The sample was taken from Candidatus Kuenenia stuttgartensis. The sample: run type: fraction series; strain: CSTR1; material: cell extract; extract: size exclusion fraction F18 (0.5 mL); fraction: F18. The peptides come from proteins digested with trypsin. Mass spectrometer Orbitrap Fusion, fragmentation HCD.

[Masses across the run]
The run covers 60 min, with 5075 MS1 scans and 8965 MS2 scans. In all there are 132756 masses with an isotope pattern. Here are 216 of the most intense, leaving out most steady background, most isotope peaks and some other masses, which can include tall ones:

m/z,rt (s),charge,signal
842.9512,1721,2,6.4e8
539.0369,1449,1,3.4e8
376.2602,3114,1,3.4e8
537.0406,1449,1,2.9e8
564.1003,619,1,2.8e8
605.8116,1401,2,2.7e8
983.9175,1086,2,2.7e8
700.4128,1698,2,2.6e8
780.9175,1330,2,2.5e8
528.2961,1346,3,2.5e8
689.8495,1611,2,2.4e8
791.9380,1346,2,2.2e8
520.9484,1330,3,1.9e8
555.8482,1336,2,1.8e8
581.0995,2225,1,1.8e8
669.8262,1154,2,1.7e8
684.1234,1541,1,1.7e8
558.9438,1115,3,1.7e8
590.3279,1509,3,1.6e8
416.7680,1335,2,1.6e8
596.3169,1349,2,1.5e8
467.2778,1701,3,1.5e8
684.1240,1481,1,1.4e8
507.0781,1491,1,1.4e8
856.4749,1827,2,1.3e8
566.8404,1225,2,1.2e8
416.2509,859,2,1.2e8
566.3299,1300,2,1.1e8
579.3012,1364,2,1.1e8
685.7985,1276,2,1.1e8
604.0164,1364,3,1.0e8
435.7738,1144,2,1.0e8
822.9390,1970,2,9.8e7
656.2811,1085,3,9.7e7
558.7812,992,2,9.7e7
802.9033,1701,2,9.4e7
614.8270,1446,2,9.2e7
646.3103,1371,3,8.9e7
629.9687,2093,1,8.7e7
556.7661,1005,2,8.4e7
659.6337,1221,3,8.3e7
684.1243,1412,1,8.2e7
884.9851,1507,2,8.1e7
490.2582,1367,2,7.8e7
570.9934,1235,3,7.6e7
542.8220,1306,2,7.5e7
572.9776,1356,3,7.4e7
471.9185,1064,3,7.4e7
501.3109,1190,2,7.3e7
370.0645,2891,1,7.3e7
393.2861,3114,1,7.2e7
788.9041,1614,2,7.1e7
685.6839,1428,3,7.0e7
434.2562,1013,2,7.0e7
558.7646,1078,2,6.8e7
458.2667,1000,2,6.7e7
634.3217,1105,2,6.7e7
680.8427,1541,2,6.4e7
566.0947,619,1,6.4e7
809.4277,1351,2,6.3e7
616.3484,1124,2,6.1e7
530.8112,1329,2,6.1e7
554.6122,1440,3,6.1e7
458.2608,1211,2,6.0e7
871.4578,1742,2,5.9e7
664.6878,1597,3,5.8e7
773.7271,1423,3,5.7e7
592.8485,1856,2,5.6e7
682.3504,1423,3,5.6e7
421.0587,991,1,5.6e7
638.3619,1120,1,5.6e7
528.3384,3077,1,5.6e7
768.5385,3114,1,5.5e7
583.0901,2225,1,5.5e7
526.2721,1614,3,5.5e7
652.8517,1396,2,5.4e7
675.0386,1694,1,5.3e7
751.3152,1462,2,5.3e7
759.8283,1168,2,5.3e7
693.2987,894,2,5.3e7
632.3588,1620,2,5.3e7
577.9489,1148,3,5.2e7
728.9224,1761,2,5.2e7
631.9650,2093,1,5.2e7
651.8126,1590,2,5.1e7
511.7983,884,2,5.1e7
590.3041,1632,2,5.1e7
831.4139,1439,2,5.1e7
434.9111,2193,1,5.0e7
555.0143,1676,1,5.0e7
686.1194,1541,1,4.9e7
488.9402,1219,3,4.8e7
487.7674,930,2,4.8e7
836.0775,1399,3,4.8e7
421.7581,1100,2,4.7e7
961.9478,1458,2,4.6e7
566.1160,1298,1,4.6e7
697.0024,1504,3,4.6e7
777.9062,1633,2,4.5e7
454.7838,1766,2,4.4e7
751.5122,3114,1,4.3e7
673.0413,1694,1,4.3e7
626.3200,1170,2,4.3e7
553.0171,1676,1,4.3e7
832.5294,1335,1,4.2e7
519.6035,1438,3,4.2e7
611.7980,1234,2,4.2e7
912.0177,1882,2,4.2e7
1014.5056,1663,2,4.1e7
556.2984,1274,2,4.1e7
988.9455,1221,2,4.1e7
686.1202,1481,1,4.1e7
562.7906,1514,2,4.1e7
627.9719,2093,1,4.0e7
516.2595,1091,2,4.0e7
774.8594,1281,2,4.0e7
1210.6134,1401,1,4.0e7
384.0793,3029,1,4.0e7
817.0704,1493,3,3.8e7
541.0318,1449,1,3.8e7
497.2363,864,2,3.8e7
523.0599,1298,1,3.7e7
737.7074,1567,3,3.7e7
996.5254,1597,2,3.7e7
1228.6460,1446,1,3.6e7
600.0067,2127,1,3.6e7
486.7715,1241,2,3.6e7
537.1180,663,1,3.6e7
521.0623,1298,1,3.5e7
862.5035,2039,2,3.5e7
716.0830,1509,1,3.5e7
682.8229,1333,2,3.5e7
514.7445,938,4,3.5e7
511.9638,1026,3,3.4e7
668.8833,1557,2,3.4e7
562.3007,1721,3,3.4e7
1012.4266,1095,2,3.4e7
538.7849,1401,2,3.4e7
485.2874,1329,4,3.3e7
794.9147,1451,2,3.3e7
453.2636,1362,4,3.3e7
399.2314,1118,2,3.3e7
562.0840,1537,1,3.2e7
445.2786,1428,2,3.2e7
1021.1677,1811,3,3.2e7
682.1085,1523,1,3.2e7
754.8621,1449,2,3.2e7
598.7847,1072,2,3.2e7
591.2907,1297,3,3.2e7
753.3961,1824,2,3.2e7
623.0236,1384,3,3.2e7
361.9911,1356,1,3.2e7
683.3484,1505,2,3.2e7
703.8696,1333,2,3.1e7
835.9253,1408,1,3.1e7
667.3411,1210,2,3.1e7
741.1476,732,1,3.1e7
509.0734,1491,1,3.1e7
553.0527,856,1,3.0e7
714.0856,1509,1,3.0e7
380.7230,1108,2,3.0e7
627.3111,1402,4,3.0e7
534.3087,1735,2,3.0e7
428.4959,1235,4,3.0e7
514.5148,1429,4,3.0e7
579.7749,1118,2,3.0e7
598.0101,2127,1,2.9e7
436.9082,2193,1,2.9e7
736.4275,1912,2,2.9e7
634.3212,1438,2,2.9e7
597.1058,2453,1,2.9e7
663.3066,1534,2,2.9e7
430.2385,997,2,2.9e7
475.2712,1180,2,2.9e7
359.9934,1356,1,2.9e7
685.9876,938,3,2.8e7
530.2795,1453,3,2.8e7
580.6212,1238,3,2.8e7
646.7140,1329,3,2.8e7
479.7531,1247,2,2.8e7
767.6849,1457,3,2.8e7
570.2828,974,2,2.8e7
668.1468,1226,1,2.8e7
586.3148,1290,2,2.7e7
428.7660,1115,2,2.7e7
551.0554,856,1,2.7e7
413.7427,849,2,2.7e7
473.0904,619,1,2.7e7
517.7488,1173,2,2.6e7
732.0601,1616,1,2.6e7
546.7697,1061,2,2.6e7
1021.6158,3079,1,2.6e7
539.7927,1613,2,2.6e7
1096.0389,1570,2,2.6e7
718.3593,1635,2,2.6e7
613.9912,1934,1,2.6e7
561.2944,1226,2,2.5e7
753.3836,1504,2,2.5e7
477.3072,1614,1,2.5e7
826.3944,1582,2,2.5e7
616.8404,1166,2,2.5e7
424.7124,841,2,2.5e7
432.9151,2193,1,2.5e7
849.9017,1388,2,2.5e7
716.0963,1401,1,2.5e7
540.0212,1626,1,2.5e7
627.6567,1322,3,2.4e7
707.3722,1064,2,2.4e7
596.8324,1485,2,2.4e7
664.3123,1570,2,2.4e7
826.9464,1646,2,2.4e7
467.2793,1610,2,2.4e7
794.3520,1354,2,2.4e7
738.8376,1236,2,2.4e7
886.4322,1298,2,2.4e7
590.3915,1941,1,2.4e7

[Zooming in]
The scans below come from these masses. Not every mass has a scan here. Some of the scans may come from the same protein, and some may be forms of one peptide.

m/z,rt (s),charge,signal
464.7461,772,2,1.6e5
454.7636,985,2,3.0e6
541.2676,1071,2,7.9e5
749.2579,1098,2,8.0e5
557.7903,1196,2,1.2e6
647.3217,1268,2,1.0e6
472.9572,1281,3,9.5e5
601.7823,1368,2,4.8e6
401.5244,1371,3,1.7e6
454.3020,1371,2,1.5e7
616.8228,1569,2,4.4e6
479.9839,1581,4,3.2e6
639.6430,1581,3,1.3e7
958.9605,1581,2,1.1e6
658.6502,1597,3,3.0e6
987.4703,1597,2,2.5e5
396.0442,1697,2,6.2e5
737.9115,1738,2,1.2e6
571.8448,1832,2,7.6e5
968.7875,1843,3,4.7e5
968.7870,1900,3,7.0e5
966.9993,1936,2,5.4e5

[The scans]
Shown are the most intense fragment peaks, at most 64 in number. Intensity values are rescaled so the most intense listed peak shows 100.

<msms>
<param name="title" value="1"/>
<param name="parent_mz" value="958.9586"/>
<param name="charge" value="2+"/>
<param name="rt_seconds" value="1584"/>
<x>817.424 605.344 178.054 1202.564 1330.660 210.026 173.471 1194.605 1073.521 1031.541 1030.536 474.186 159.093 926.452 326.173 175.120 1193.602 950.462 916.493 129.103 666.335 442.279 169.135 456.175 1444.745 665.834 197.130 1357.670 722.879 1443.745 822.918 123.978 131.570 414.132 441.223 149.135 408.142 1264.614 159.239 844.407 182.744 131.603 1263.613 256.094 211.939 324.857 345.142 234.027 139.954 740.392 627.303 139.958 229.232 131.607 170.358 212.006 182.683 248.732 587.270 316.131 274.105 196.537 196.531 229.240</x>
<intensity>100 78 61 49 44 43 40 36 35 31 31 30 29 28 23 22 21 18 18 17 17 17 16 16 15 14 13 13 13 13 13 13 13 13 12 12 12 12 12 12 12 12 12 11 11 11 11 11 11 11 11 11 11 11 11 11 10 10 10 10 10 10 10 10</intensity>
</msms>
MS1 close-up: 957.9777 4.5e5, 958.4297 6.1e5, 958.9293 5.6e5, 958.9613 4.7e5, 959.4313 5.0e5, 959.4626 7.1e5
Fragment assignments: y1 +R at 175.120, y3 +HE at 441.223, y4 +W at 627.303, y5 +L at 740.392, y7 +GE at 926.452, y8 +F at 1073.521, y9 +E at 1202.564, y10 +K at 1330.660, y10++ at 665.834, y11 +I at 1443.745, b3 +GTD at 274.105, b4 +A at 345.142, b5 +E at 474.186, b6 +I at 587.270, b8 +KE at 844.407, b3-H2O at 256.094, b5-H2O at 456.175, imm. W at 159.093, y10++ iso1 at 666.335, y11 iso1 at 1444.745
Peptide candidates: {"GTDAEIKEFGELWHER": 0.99}

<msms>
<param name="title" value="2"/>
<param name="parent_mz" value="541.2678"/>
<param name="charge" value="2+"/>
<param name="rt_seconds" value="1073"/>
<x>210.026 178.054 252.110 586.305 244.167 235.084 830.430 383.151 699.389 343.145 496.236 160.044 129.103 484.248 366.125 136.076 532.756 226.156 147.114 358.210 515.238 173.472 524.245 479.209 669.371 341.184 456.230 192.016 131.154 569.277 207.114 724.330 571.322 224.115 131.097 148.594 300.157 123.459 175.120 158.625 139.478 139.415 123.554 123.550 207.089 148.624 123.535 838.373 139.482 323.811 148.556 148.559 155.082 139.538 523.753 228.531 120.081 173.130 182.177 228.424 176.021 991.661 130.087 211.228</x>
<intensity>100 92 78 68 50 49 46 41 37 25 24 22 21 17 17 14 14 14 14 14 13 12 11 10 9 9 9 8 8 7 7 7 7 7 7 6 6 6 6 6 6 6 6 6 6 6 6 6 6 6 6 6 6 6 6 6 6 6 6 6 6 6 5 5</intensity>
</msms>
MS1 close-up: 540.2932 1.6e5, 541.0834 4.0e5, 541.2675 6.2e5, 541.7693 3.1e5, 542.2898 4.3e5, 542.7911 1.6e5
Fragment assignments: y1 +K at 147.114, y2 +P at 244.167, y3 +N at 358.210, y5 +PM at 586.305, y6 +L at 699.389, y7 +M at 830.430, y8++ +H at 484.248, b2 +NH at 252.110, b3 +M at 383.151, b4 +L at 496.236, b6 +PM at 724.330, b7 +N at 838.373, y1-H2O at 129.103, y1-NH3 at 130.087, y2-H2O at 226.156, y3-NH3 at 341.184, y5-NH3 at 569.277, b2-NH3 at 235.084, b3-NH3 at 366.125, b4-NH3 at 479.209, a2 at 224.115, parent-NH3++ at 532.756, int(PMN) at 343.145, int(LPMN) at 456.230
Peptide candidates: {"NHMLPMNPK": 0.99}

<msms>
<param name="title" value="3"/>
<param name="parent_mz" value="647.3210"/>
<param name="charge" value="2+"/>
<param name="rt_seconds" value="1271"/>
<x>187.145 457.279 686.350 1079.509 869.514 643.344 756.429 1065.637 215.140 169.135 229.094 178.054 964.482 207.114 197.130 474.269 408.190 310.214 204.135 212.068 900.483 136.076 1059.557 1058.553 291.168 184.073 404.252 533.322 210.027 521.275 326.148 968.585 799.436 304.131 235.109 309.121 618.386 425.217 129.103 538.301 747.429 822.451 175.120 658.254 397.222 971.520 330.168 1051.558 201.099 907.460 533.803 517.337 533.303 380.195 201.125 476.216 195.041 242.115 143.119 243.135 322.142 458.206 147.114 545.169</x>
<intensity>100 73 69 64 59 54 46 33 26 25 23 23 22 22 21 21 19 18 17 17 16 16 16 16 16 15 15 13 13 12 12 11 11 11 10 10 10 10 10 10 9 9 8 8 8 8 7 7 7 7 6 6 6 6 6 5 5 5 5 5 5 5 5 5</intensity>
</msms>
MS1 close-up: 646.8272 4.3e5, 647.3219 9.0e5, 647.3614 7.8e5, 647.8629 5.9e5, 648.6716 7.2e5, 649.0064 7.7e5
Fragment assignments: y1 +K at 147.114, y2 +G at 204.135, y3 +S at 291.168, y4 +L at 404.252, y5 +I at 517.337, y6 +T at 618.386, y7 +E at 747.429, y8 +C(cam) at 907.460, y9 +G at 964.482, y10 +D at 1079.509, b2 +TL at 215.140, b3 +D at 330.168, y1-H2O at 129.103, b2-H2O at 197.130, b6-H2O at 658.254, a2 at 187.145
Peptide candidates: {"TLDGC(cam)ETILSGK": 0.99}
Probable second peptide in the scan: AYSATIPDGIER (2+, m/z 646.83): y1 at 175.120, b2 at 235.109, b3 at 322.142, y4 at 474.269, y6 at 686.350, y7 at 799.436, y8 at 900.483, y9 at 971.520, y10 at 1058.553

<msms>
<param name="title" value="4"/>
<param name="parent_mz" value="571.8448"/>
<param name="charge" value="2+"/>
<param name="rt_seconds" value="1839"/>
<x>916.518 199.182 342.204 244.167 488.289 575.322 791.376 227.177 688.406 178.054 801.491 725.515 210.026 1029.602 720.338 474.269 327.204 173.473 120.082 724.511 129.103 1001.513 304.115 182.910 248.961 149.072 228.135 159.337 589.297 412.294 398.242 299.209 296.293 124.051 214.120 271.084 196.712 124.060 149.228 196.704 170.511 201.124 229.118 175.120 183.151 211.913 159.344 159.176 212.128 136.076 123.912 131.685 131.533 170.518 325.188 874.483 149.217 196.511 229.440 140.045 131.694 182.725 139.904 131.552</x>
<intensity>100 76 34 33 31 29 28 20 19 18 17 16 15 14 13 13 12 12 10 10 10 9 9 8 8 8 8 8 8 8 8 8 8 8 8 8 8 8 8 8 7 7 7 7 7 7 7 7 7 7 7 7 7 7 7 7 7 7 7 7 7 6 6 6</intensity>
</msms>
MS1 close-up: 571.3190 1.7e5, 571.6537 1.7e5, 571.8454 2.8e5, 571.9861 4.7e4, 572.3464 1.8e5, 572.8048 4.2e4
Fragment assignments: y2 +PK at 244.167, y4 +PF at 488.289, y5 +S at 575.322, y6 +L at 688.406, y7 +L at 801.491, y8 +D at 916.518, y9 +I at 1029.602, b2 +II at 227.177, b3 +D at 342.204, y1-H2O at 129.103, a2 at 199.182, int(LS) at 201.124, int(ID) at 229.118, imm. F at 120.082
Peptide candidates: {"IIDLLSPFPK": 0.99}
Probable second peptide in the scan: INVALVTPIAMDEGLR (3+, m/z 571.32): y1 at 175.120, b2 at 228.135, b3 at 327.204, b4 at 398.242, y4 at 474.269, y5 at 589.297, y6 at 720.338, y7 at 791.376, y9 at 1001.513

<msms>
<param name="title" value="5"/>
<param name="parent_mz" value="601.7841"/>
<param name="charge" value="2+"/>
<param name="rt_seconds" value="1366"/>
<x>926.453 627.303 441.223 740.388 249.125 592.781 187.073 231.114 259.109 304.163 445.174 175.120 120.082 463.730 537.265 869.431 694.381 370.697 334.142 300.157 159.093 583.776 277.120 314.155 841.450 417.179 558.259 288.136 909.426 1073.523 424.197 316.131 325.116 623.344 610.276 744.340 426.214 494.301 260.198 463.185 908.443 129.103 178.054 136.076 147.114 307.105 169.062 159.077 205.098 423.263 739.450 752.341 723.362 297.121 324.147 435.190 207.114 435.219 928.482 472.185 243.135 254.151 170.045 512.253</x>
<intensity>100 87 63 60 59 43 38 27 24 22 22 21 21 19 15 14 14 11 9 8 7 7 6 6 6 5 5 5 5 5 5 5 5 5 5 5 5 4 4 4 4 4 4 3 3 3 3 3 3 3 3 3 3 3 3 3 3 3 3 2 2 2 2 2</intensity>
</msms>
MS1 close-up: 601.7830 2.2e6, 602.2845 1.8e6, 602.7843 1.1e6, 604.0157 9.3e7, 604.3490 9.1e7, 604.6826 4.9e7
Against scan 1, this peptide measures about 714.35 Da lighter. Recurring here: that scan's y1, y3, y4, y5, y7 and y8.
Fragment assignments: y1 +R at 175.120, y2 +E at 304.163, y3 +H at 441.223, y4 +W at 627.303, y4++ at 314.155, y5 +L at 740.388, y5++ at 370.697, y6 +E at 869.431, y6++ at 435.219, y7 +G at 926.453, y7++ at 463.730, y8 +F at 1073.523, y8++ at 537.265, b2 +EF at 277.120, b3 +G at 334.142, b4 +E at 463.185, y3-NH3 at 424.197, y4-NH3 at 610.276, y5-NH3 at 723.362, y6-H2O++ at 426.214, y7-H2O at 908.443, y7-NH3 at 909.426, b2-H2O at 259.109, b3-H2O at 316.131, b4-H2O at 445.174, b5-H2O at 558.259, b6-H2O at 744.340, a2 at 249.125, a4 at 435.190, parent-H2O++ at 592.781, int(GE-CO) at 159.077, int(GE-H2O) at 169.062, int(GE) at 187.073, int(FG) at 205.098, int(EL) at 243.135, int(GEL) at 300.157, int(WH) at 324.147, imm. F at 120.082, imm. W at 159.093
Peptide candidates: {"EFGELWHER": 0.99}

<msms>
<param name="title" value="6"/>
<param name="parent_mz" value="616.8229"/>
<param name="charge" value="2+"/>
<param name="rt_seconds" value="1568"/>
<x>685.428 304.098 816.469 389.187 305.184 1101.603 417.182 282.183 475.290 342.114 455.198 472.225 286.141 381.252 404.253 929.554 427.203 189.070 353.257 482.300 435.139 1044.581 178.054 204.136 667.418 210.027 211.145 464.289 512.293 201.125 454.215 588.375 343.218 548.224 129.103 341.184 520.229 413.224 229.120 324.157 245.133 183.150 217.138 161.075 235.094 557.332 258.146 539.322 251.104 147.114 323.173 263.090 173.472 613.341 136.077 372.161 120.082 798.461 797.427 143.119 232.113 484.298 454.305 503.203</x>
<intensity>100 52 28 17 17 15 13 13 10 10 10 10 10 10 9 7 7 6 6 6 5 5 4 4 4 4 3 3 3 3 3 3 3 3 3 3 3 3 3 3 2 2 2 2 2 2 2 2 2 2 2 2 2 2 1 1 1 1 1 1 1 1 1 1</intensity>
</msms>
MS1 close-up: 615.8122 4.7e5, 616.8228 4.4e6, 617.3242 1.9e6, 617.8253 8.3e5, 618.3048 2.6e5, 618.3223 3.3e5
Fragment assignments: y1 +K at 147.114, y2 +G at 204.136, y3 +T at 305.184, y4 +V at 404.253, y5 +A at 475.290, y6 +L at 588.375, y7 +P at 685.428, y7++ at 343.218, y8 +M at 816.469, y9 +L at 929.554, y10 +D at 1044.581, y11 +G at 1101.603, b2 +MG at 189.070, b3 +D at 304.098, b4 +L at 417.182, b5 +M at 548.224, y1-H2O at 129.103, y7-H2O at 667.418, y8-H2O at 798.461, a2 at 161.075, a4 at 389.187, a5 at 520.229, int(PL-CO) at 183.150, int(VT) at 201.125, int(PL) at 211.145, int(LM-CO) at 217.138, int(DL) at 229.120, int(LM) at 245.133, int(VTG) at 258.146, int(PLA) at 282.183, int(GDL) at 286.141, int(PLAV) at 381.252, int(MPLA) at 413.224, int(PLAVT) at 482.300, int(PLAVTG) at 539.322
Peptide candidates: {"MGDLMPLAVTGK": 0.99}

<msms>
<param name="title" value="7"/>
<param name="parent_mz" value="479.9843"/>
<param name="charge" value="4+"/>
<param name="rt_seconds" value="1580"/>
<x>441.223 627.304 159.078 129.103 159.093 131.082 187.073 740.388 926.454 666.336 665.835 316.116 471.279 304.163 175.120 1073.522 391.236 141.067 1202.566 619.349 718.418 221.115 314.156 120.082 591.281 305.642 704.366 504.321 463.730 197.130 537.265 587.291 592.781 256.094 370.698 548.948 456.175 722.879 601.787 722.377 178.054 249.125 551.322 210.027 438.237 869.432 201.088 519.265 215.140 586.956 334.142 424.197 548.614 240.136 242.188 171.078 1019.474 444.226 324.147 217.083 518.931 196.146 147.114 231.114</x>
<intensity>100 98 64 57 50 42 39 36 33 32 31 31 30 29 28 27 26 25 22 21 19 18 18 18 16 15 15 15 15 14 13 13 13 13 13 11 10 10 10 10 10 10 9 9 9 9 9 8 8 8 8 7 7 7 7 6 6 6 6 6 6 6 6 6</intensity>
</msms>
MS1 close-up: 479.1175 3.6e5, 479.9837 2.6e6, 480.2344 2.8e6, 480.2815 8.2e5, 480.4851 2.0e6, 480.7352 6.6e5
The same neutral mass as scan 1, at another charge and at about the same time. Shared peaks include that scan's y1, y3, y4, y5, y7, y8, y9 and y10++.
Fragment assignments: y1 +R at 175.120, y2 +E at 304.163, y3 +H at 441.223, y3++ at 221.115, y4 +W at 627.304, y4++ at 314.156, y5 +L at 740.388, y5++ at 370.698, y6 +E at 869.432, y7 +G at 926.454, y7++ at 463.730, y8 +F at 1073.522, y8++ at 537.265, y9 +E at 1202.566, y9++ at 601.787, y10++ +K at 665.835, y10+++ at 444.226, y11++ +I at 722.377, y13+++ +AE at 548.614, y14+++ +D at 586.956, b2 +GT at 159.078, y3-NH3 at 424.197, y4-NH3++ at 305.642, y9-H2O++ at 592.781, b2-H2O at 141.067, b3-H2O at 256.094, b5-H2O at 456.175, a2 at 131.082, int(DA) at 187.073, int(AE) at 201.088, int(TD) at 217.083, int(IK) at 242.188, int(DAE) at 316.116, int(WH) at 324.147, int(EFG) at 334.142, imm. F at 120.082, imm. W at 159.093, y13+++ iso1 at 548.948, y14+++ iso1 at 587.291, y10++ iso1 at 666.336, y11++ iso1 at 722.879
Peptide candidates: {"GTDAEIKEFGELWHER": 0.99}

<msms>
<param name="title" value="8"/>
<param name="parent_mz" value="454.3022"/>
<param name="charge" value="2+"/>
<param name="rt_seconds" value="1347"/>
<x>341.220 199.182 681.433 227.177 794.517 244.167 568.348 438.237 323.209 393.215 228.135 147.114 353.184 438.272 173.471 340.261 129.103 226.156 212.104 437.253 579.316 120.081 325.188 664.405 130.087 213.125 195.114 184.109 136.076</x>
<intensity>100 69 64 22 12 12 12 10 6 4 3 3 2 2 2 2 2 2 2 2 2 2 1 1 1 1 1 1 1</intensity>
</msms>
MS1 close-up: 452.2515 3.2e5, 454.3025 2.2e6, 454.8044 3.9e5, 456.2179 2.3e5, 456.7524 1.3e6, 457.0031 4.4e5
Fragment assignments: y1 +K at 147.114, y2 +P at 244.167, y3 +P at 341.220, y4++ +N at 228.135, y5 +L at 568.348, y6 +L at 681.433, y7 +I at 794.517, b2 +II at 227.177, b3 +L at 340.261, y1-H2O at 129.103, y1-NH3 at 130.087, y2-H2O at 226.156, y3-H2O at 323.209, y4-H2O at 437.253, y4-NH3 at 438.237, y6-NH3 at 664.405, a2 at 199.182, int(NP-CO) at 184.109, int(PP) at 195.114, int(NP) at 212.104, int(LNP) at 325.188, int(LLNP) at 438.272
Peptide candidates: {"IILLNPPK": 0.99}

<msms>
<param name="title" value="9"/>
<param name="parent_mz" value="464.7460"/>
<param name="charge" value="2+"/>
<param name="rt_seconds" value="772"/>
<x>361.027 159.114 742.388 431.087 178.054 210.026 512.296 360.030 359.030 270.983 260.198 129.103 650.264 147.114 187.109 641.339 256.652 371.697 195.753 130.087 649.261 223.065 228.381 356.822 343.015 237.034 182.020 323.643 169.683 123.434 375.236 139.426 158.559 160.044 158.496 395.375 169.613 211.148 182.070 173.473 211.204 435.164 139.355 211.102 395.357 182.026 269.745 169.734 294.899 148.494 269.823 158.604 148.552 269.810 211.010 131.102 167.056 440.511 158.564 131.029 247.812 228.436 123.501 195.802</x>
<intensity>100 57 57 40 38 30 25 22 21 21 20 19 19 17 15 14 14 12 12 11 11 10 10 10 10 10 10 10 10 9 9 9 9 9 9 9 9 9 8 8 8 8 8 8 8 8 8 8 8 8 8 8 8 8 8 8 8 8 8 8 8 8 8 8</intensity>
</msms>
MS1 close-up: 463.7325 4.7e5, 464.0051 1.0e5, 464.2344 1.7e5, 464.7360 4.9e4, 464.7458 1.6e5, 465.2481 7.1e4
Fragment assignments: y3 +LSR at 375.236, y4 +H at 512.296, y4++ at 256.652, y5 +E at 641.339, y6 +T at 742.388, y6++ at 371.697, b2 +SV at 187.109, a2 at 159.114
Peptide candidates: {"SVTEHLSR": 0.95}

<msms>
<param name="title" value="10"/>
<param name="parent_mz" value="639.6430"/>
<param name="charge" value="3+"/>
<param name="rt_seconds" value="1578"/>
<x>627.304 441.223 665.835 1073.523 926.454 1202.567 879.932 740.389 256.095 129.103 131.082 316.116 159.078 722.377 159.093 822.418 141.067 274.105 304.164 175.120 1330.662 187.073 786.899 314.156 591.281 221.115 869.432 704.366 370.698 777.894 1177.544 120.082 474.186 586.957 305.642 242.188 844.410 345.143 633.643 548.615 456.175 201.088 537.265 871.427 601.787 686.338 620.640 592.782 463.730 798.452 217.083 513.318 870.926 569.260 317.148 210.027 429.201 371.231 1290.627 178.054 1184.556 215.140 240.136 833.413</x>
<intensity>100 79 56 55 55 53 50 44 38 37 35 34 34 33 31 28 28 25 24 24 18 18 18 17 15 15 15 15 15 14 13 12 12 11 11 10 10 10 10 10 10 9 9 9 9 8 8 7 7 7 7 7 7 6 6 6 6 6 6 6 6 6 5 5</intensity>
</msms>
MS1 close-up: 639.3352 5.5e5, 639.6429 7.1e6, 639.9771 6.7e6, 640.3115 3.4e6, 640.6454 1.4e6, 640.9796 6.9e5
Same neutral mass as scan 7, in a different charge state and at about the same time. Shared peaks include that scan's y8, y8++, y9, y9++, y10++, y11++, y13+++ and y14+++.
Fragment assignments: y1 +R at 175.120, y2 +E at 304.164, y3 +H at 441.223, y3++ at 221.115, y4 +W at 627.304, y4++ at 314.156, y5 +L at 740.389, y5++ at 370.698, y6 +E at 869.432, y7 +G at 926.454, y7++ at 463.730, y8 +F at 1073.523, y8++ at 537.265, y9 +E at 1202.567, y9++ at 601.787, y10 +K at 1330.662, y10++ at 665.835, y11++ +I at 722.377, y12++ +E at 786.899, y13++ +A at 822.418, y13+++ at 548.615, y14++ +D at 879.932, y14+++ at 586.957, y15+++ +T at 620.640, b2 +GT at 159.078, b3 +D at 274.105, b4 +A at 345.143, b5 +E at 474.186, b8 +IKE at 844.410, b11 +FGE at 1177.544, b12 +L at 1290.627, y4-NH3++ at 305.642, y9-H2O at 1184.556, y9-H2O++ at 592.782, y12-H2O++ at 777.894, y14-H2O++ at 870.926, y14-NH3++ at 871.427, b2-H2O at 141.067, b3-H2O at 256.095, b5-H2O at 456.175, b6-H2O at 569.260, a2 at 131.082, a4 at 317.148, parent-H2O+++ at 633.643, int(DA) at 187.073, int(AE) at 201.088, int(TD) at 217.083, int(IK) at 242.188, int(DAE) at 316.116, int(EIK) at 371.231, int(DAEI) at 429.201, imm. F at 120.082, imm. W at 159.093
Peptide candidates: {"GTDAEIKEFGELWHER": 0.99}

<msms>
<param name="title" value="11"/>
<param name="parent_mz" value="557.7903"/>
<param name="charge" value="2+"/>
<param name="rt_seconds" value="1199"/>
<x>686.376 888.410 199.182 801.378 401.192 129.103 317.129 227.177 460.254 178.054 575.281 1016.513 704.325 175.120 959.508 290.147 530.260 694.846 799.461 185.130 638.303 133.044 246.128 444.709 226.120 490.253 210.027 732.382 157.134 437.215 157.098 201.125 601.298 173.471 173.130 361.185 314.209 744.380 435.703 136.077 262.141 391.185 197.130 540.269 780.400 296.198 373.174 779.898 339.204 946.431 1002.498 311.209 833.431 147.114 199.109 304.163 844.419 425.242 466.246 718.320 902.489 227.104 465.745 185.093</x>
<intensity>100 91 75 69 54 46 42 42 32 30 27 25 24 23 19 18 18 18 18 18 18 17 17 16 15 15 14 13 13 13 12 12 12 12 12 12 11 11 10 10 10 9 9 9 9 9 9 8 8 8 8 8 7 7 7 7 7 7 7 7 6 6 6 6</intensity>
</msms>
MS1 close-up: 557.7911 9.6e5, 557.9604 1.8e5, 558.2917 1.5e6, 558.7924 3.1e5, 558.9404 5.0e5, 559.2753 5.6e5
Fragment assignments: y1 +R at 175.120, y2 +E at 304.163, y3 +G at 361.185, y4 +V at 460.254, y5 +D at 575.281, y6 +E at 704.325, y7 +P at 801.378, y7++ at 401.192, y8 +S at 888.410, y8++ at 444.709, b2 +LL at 227.177, b3 +S at 314.209, y8-H2O++ at 435.703, b3-H2O at 296.198, a2 at 199.182, int(VG-CO) at 129.103, int(VG) at 157.098, int(LS-CO) at 173.130, int(SP) at 185.093, int(PE-CO) at 199.109, int(LS) at 201.125, int(PE) at 227.104
Peptide candidates: {"LLSPEDVGER": 0.99}

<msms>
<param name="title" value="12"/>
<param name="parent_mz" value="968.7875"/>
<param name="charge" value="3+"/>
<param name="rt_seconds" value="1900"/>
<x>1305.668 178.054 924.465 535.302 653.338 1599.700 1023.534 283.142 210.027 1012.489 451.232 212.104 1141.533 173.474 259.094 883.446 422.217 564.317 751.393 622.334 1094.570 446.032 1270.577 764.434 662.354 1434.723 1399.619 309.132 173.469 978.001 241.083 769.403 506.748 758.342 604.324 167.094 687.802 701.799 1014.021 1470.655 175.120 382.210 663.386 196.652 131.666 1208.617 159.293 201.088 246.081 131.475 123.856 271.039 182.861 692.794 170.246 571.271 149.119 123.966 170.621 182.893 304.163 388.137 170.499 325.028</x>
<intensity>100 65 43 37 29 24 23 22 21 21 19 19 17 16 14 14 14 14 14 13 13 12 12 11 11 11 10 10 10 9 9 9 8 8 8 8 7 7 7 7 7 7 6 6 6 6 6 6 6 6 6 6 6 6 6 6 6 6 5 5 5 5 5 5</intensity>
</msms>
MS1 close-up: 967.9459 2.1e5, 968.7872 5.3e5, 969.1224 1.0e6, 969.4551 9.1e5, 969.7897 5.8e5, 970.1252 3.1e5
Fragment assignments: y1 +R at 175.120, y2 +E at 304.163, y3 +F at 451.232, y4 +I at 564.317, y5 +V at 663.386, y6 +T at 764.434, y7 +C(cam) at 924.465, y8 +V at 1023.534, y9 +A at 1094.570, y10 +N at 1208.617, y11 +P at 1305.668, y11++ at 653.338, y12 +E at 1434.723, b2 +(cam)-HN at 309.132, b3 +L at 422.217, b4 +L at 535.302, b5 +S at 622.334, b6 +F at 769.403, b7 +N at 883.446, b8 +E at 1012.489, b8++ at 506.748, b9 +E at 1141.533, b9++ at 571.271, b10 +E at 1270.577, b11 +E at 1399.619, b12 +A at 1470.655, b13 +E at 1599.700, b5-H2O at 604.324, b6-H2O at 751.393, a1 at 167.094, int(EA) at 201.088, int(PN) at 212.104, int(EE-H2O) at 241.083, int(EE) at 259.094, int(PNA) at 283.142, int(PNAV) at 382.210, int(EEE) at 388.137
Peptide candidates: {"(cam)-HNLLSFNEEEEAEPNAVC(cam)TVIFER": 0.50, "H(cam)NLLSFNEEEEAEPNAVC(cam)TVIFER": 0.25, "anything else": 0.25}
The peaks do not settle the modification site.

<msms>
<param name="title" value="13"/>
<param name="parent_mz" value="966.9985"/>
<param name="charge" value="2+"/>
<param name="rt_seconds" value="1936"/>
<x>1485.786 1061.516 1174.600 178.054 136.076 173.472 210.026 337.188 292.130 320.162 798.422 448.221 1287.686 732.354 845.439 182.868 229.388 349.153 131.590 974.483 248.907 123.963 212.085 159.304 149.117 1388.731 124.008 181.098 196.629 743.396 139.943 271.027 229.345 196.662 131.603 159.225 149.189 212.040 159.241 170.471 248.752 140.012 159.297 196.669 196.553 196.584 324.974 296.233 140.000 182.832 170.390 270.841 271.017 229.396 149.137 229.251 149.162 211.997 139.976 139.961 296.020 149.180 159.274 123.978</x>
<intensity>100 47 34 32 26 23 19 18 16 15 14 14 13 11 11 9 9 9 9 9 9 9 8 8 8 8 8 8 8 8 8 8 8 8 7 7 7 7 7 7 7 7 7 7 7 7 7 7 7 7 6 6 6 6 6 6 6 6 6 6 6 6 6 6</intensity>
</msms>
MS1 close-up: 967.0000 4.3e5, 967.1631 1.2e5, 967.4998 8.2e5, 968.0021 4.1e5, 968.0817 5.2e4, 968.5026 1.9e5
Fragment assignments: y6 at 732.354, y7 +L at 845.439, y8 +E at 974.483, y9 +S at 1061.516, y10 +L at 1174.600, y11 +L at 1287.686, y12 +T at 1388.731, y13 +P at 1485.786, y13++ at 743.396, b3 +VGY at 320.162, b4 +Q at 448.221, y14-H2O++ at 798.422, int(YQ) at 292.130, int(GYQ) at 349.153, imm. Y at 136.076
Peptide candidates: {"VGYQPTLLSELAEVEER": 0.99}

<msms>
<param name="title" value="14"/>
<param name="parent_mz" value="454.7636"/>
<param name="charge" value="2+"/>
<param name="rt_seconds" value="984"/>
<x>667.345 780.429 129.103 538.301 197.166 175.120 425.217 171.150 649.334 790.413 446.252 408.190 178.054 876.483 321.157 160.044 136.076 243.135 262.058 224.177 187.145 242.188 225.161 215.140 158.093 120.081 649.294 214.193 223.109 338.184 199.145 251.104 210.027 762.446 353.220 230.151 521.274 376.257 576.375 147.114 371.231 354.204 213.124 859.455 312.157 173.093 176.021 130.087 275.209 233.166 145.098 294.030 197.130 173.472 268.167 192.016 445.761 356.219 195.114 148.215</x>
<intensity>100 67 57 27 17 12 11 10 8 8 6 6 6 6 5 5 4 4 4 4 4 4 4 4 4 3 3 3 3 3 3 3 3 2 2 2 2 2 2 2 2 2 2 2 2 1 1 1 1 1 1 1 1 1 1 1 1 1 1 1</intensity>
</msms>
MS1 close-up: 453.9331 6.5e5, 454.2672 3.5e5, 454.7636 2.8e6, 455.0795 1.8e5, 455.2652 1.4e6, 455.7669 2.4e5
Fragment assignments: y1 +R at 175.120, y2 +Y at 338.184, y3 +S at 425.217, y4 +I at 538.301, y5 +E at 667.345, y6 +I at 780.429, b2 +KI at 242.188, b3 +E at 371.231, y1-NH3 at 158.093, y2-NH3 at 321.157, y3-NH3 at 408.190, y4-NH3 at 521.274, y5-H2O at 649.334, b2-H2O at 224.177, b2-NH3 at 225.161, b3-H2O at 353.220, b3-NH3 at 354.204, a2 at 214.193, parent-H2O++ at 445.761, parent-NH3++ at 446.252, int(IE-CO) at 215.140, int(SY-CO) at 223.109, int(IE) at 243.135, int(SY) at 251.104, int(IEI) at 356.219, imm. Y at 136.076
Peptide candidates: {"KIEISYR": 0.99}

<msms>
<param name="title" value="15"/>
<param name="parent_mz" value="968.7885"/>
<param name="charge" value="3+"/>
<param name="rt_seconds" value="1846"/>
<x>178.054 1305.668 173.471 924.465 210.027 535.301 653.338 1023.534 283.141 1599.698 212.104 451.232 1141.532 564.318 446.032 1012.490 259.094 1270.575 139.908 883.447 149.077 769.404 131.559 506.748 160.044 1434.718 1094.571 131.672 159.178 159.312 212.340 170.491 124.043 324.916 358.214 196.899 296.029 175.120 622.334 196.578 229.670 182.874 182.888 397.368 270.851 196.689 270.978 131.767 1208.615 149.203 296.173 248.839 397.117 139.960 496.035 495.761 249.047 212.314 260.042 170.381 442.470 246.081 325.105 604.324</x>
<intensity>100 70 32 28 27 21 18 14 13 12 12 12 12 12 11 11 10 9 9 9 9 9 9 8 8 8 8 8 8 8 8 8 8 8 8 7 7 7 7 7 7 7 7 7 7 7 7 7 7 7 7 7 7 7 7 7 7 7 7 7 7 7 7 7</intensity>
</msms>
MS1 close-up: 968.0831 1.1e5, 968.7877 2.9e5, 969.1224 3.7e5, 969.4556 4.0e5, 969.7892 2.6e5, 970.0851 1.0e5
Fragment assignments: y1 +R at 175.120, y3 +FE at 451.232, y4 +I at 564.318, y7 +C(cam)TV at 924.465, y8 +V at 1023.534, y9 +A at 1094.571, y10 +N at 1208.615, y11 +P at 1305.668, y11++ at 653.338, y12 +E at 1434.718, b4 at 535.301, b5 +S at 622.334, b6 +F at 769.404, b7 +N at 883.447, b8 +E at 1012.490, b8++ at 506.748, b9 +E at 1141.532, b10 +E at 1270.575, b13 +EAE at 1599.698, b5-H2O at 604.324, int(PNA) at 283.141
Peptide candidates: {"(cam)-HNLLSFNEEEEAEPNAVC(cam)TVIFER": 0.40, "H(cam)NLLSFNEEEEAEPNAVC(cam)TVIFER": 0.30, "anything else": 0.30}
The peaks do not settle the modification site.

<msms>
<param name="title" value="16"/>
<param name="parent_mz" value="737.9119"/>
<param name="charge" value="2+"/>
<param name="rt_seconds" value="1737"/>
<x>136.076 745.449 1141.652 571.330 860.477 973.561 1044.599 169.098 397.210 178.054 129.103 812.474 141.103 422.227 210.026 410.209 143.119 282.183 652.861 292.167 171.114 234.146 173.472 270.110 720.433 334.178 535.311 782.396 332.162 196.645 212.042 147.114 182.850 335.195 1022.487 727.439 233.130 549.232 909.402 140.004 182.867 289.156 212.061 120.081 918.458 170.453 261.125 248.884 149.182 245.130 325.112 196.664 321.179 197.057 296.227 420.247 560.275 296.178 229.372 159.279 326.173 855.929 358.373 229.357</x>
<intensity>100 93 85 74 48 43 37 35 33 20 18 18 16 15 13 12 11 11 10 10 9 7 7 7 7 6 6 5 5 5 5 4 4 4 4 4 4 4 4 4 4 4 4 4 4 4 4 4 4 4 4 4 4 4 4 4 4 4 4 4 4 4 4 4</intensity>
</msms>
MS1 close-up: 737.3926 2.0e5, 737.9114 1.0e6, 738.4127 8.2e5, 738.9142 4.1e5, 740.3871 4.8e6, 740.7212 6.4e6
Fragment assignments: y1 +K at 147.114, y2 +S at 234.146, y3 +T at 335.195, y4 +S at 422.227, y5 +L at 535.311, y7 +PL at 745.449, y8 +D at 860.477, y9 +I at 973.561, y10 +A at 1044.599, y11 +P at 1141.652, y11++ at 571.330, y12++ +Y at 652.861, b2 +GL at 171.114, b3 +Y at 334.178, y1-H2O at 129.103, y7-H2O at 727.439, a2 at 143.119, int(PA-CO) at 141.103, int(PA) at 169.098, int(YP-CO) at 233.130, int(YP) at 261.125, int(PAI) at 282.183, int(IDP) at 326.173, int(YPA) at 332.162, int(PAID) at 397.210, imm. Y at 136.076
Peptide candidates: {"GLYPAIDPLLSTSK": 0.99}

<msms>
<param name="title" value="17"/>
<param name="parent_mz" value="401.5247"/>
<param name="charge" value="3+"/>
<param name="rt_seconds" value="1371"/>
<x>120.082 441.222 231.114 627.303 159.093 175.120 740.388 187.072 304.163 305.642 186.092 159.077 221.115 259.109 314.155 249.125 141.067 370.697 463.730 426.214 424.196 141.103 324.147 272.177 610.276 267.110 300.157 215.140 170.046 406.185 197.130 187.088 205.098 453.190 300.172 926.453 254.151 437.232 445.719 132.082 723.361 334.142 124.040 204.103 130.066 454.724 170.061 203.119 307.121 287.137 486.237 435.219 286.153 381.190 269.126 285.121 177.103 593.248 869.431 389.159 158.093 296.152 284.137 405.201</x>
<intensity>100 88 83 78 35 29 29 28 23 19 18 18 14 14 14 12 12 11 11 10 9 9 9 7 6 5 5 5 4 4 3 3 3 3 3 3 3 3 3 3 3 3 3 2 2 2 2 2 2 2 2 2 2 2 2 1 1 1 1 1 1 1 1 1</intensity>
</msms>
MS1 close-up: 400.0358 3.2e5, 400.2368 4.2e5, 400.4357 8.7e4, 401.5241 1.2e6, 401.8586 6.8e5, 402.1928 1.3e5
The same neutral mass as scan 5, at another charge and at about the same time. The peaks in common include scan 5's y4, y4++, y5, y5++, y6, y6++, y7 and y7++.
Fragment assignments: y1 +R at 175.120, y2 +E at 304.163, y3 +H at 441.222, y3++ at 221.115, y4 +W at 627.303, y4++ at 314.155, y5 +L at 740.388, y5++ at 370.697, y6 +E at 869.431, y6++ at 435.219, y7 +G at 926.453, y7++ at 463.730, b3 +EFG at 334.142, y1-NH3 at 158.093, y2-H2O at 286.153, y2-NH3 at 287.137, y3-NH3 at 424.196, y4-NH3 at 610.276, y4-NH3++ at 305.642, y5-NH3 at 723.361, y6-H2O++ at 426.214, y7-H2O++ at 454.724, b2-H2O at 259.109, a2 at 249.125, int(GE-CO) at 159.077, int(FG-CO) at 177.103, int(GE) at 187.072, int(FG) at 205.098, int(HE) at 267.110, int(LW-CO) at 272.177, int(WH-CO) at 296.152, int(GEL) at 300.157, int(LW) at 300.172, int(WH) at 324.147, int(LWH) at 437.232, int(WHE) at 453.190, int(GELW) at 486.237, imm. F at 120.082, imm. W at 159.093
Peptide candidates: {"EFGELWHER": 0.99}

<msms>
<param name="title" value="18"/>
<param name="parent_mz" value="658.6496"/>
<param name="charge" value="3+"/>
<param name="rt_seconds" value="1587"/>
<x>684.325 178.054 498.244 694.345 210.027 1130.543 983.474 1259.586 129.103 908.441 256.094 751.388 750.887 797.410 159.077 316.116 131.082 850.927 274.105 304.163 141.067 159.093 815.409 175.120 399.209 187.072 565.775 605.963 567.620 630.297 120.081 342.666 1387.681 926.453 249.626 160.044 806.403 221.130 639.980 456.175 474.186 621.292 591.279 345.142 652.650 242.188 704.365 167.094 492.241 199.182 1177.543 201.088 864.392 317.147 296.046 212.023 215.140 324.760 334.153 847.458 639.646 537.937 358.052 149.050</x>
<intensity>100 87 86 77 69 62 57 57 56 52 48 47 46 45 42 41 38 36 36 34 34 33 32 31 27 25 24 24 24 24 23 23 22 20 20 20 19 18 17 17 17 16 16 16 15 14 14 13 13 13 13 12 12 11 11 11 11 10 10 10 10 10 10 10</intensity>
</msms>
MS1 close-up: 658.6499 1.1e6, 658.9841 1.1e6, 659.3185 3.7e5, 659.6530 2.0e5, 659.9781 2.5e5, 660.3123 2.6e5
Relative to scan 7, the neutral mass is about 57.02 Da heavier. Recurring here: that scan's b2, y1 and y2. Shifted by that mass, divided by the ion's charge: that scan's y3 to 498.244, y3++ to 249.626, y4 to 684.325, y4++ to 342.666, y5 to 797.410.
Fragment assignments: y1 +R at 175.120, y2 +E at 304.163, y3 +H(cam) at 498.244, y3++ at 249.626, y4 +W at 684.325, y4++ at 342.666, y5 +L at 797.410, y5++ at 399.209, y6 +E at 926.453, y7 +G at 983.474, y7++ at 492.241, y8 +F at 1130.543, y8++ at 565.775, y9 +E at 1259.586, y9++ at 630.297, y10 +K at 1387.681, y10++ at 694.345, y11++ +I at 750.887, y12++ +E at 815.409, y13++ +A at 850.927, y13+++ at 567.620, y14++ +D at 908.441, y14+++ at 605.963, y15+++ +T at 639.646, b2 +GT at 159.077, b3 +D at 274.105, b4 +A at 345.142, b5 +E at 474.186, b11 at 1177.543, y4-NH3++ at 334.153, y9-H2O++ at 621.292, y12-H2O++ at 806.403, b2-H2O at 141.067, b3-H2O at 256.094, b5-H2O at 456.175, a2 at 131.082, a4 at 317.147, parent-H2O+++ at 652.650, int(DA) at 187.072, int(AE) at 201.088, int(IK) at 242.188, int(DAE) at 316.116, imm. F at 120.081, imm. W at 159.093, y15+++ iso1 at 639.980, y11++ iso1 at 751.388
Peptide candidates: {"GTDAEIKEFGELWH(cam)ER": 0.90}

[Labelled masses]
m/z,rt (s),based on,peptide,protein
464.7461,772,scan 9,SVTEHLSR,ATP synthase subunit beta (A0A2C9CGG2)
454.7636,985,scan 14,KIEISYR,Formylmethanofuran dehydrogenase subunit E domain-containing protein (A0A2C9CHJ5)
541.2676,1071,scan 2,NHMLPMNPK,Formylmethanofuran dehydrogenase subunit E domain-containing protein (A0A2C9CHJ5)
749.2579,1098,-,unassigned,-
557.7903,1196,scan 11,LLSPEDVGER,ATP synthase subunit beta (A0A2C9CGG2)
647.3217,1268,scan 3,TLDGC(cam)ETILSGK,ATP synthase subunit beta (A0A2C9CGG2)
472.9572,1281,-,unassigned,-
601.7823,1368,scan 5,EFGELWHER,Formylmethanofuran dehydrogenase subunit E domain-containing protein (A0A2C9CHJ5)
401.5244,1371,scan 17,EFGELWHER,Formylmethanofuran dehydrogenase subunit E domain-containing protein (A0A2C9CHJ5)
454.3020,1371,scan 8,IILLNPPK,Formylmethanofuran dehydrogenase subunit E domain-containing protein (A0A2C9CHJ5)
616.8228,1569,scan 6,MGDLMPLAVTGK,Formylmethanofuran dehydrogenase subunit E domain-containing protein (A0A2C9CHJ5)
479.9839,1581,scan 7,GTDAEIKEFGELWHER,Formylmethanofuran dehydrogenase subunit E domain-containing protein (A0A2C9CHJ5)
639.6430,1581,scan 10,GTDAEIKEFGELWHER,Formylmethanofuran dehydrogenase subunit E domain-containing protein (A0A2C9CHJ5)
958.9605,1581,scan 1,GTDAEIKEFGELWHER,Formylmethanofuran dehydrogenase subunit E domain-containing protein (A0A2C9CHJ5)
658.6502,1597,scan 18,GTDAEIKEFGELWH(cam)ER,Formylmethanofuran dehydrogenase subunit E domain-containing protein (A0A2C9CHJ5)
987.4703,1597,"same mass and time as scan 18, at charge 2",GTDAEIKEFGELWH(cam)ER,Formylmethanofuran dehydrogenase subunit E domain-containing protein (A0A2C9CHJ5)
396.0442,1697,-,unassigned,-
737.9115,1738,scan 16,GLYPAIDPLLSTSK,ATP synthase subunit beta (A0A2C9CGG2)
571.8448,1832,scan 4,IIDLLSPFPK,ATP synthase subunit beta (A0A2C9CGG2)
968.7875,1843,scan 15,(cam)-HNLLSFNEEEEAEPNAVC(cam)TVIFER (only a guess),"Formylmethanofuran dehydrogenase subunit E domain-containing protein (A0A2C9CHJ5), if the peptide is right"
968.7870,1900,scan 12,(cam)-HNLLSFNEEEEAEPNAVC(cam)TVIFER (only a guess),"Formylmethanofuran dehydrogenase subunit E domain-containing protein (A0A2C9CHJ5), if the peptide is right"
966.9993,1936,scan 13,VGYQPTLLSELAEVEER,ATP synthase subunit beta (A0A2C9CGG2)

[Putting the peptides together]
- Scans 1, 2, 5, 6, 7, 8, 10, 14, 17 and 18: 6 peptides of Formylmethanofuran dehydrogenase subunit E domain-containing protein (KsCSTR_42660, A0A2C9CHJ5, Kuenenia stuttgartiensis). These scans cover residues 151-194 and 197-204 of its 213 residues. Scans 12 and 15 may belong here too.
- Scans 3, 4, 9, 11, 13 and 16: 6 peptides of ATP synthase subunit beta (atpD_1, A0A2C9CGG2, Kuenenia stuttgartiensis). These scans cover residues 132-141, 266-282, 330-353, 360-367 and 424-435 of its 454 residues.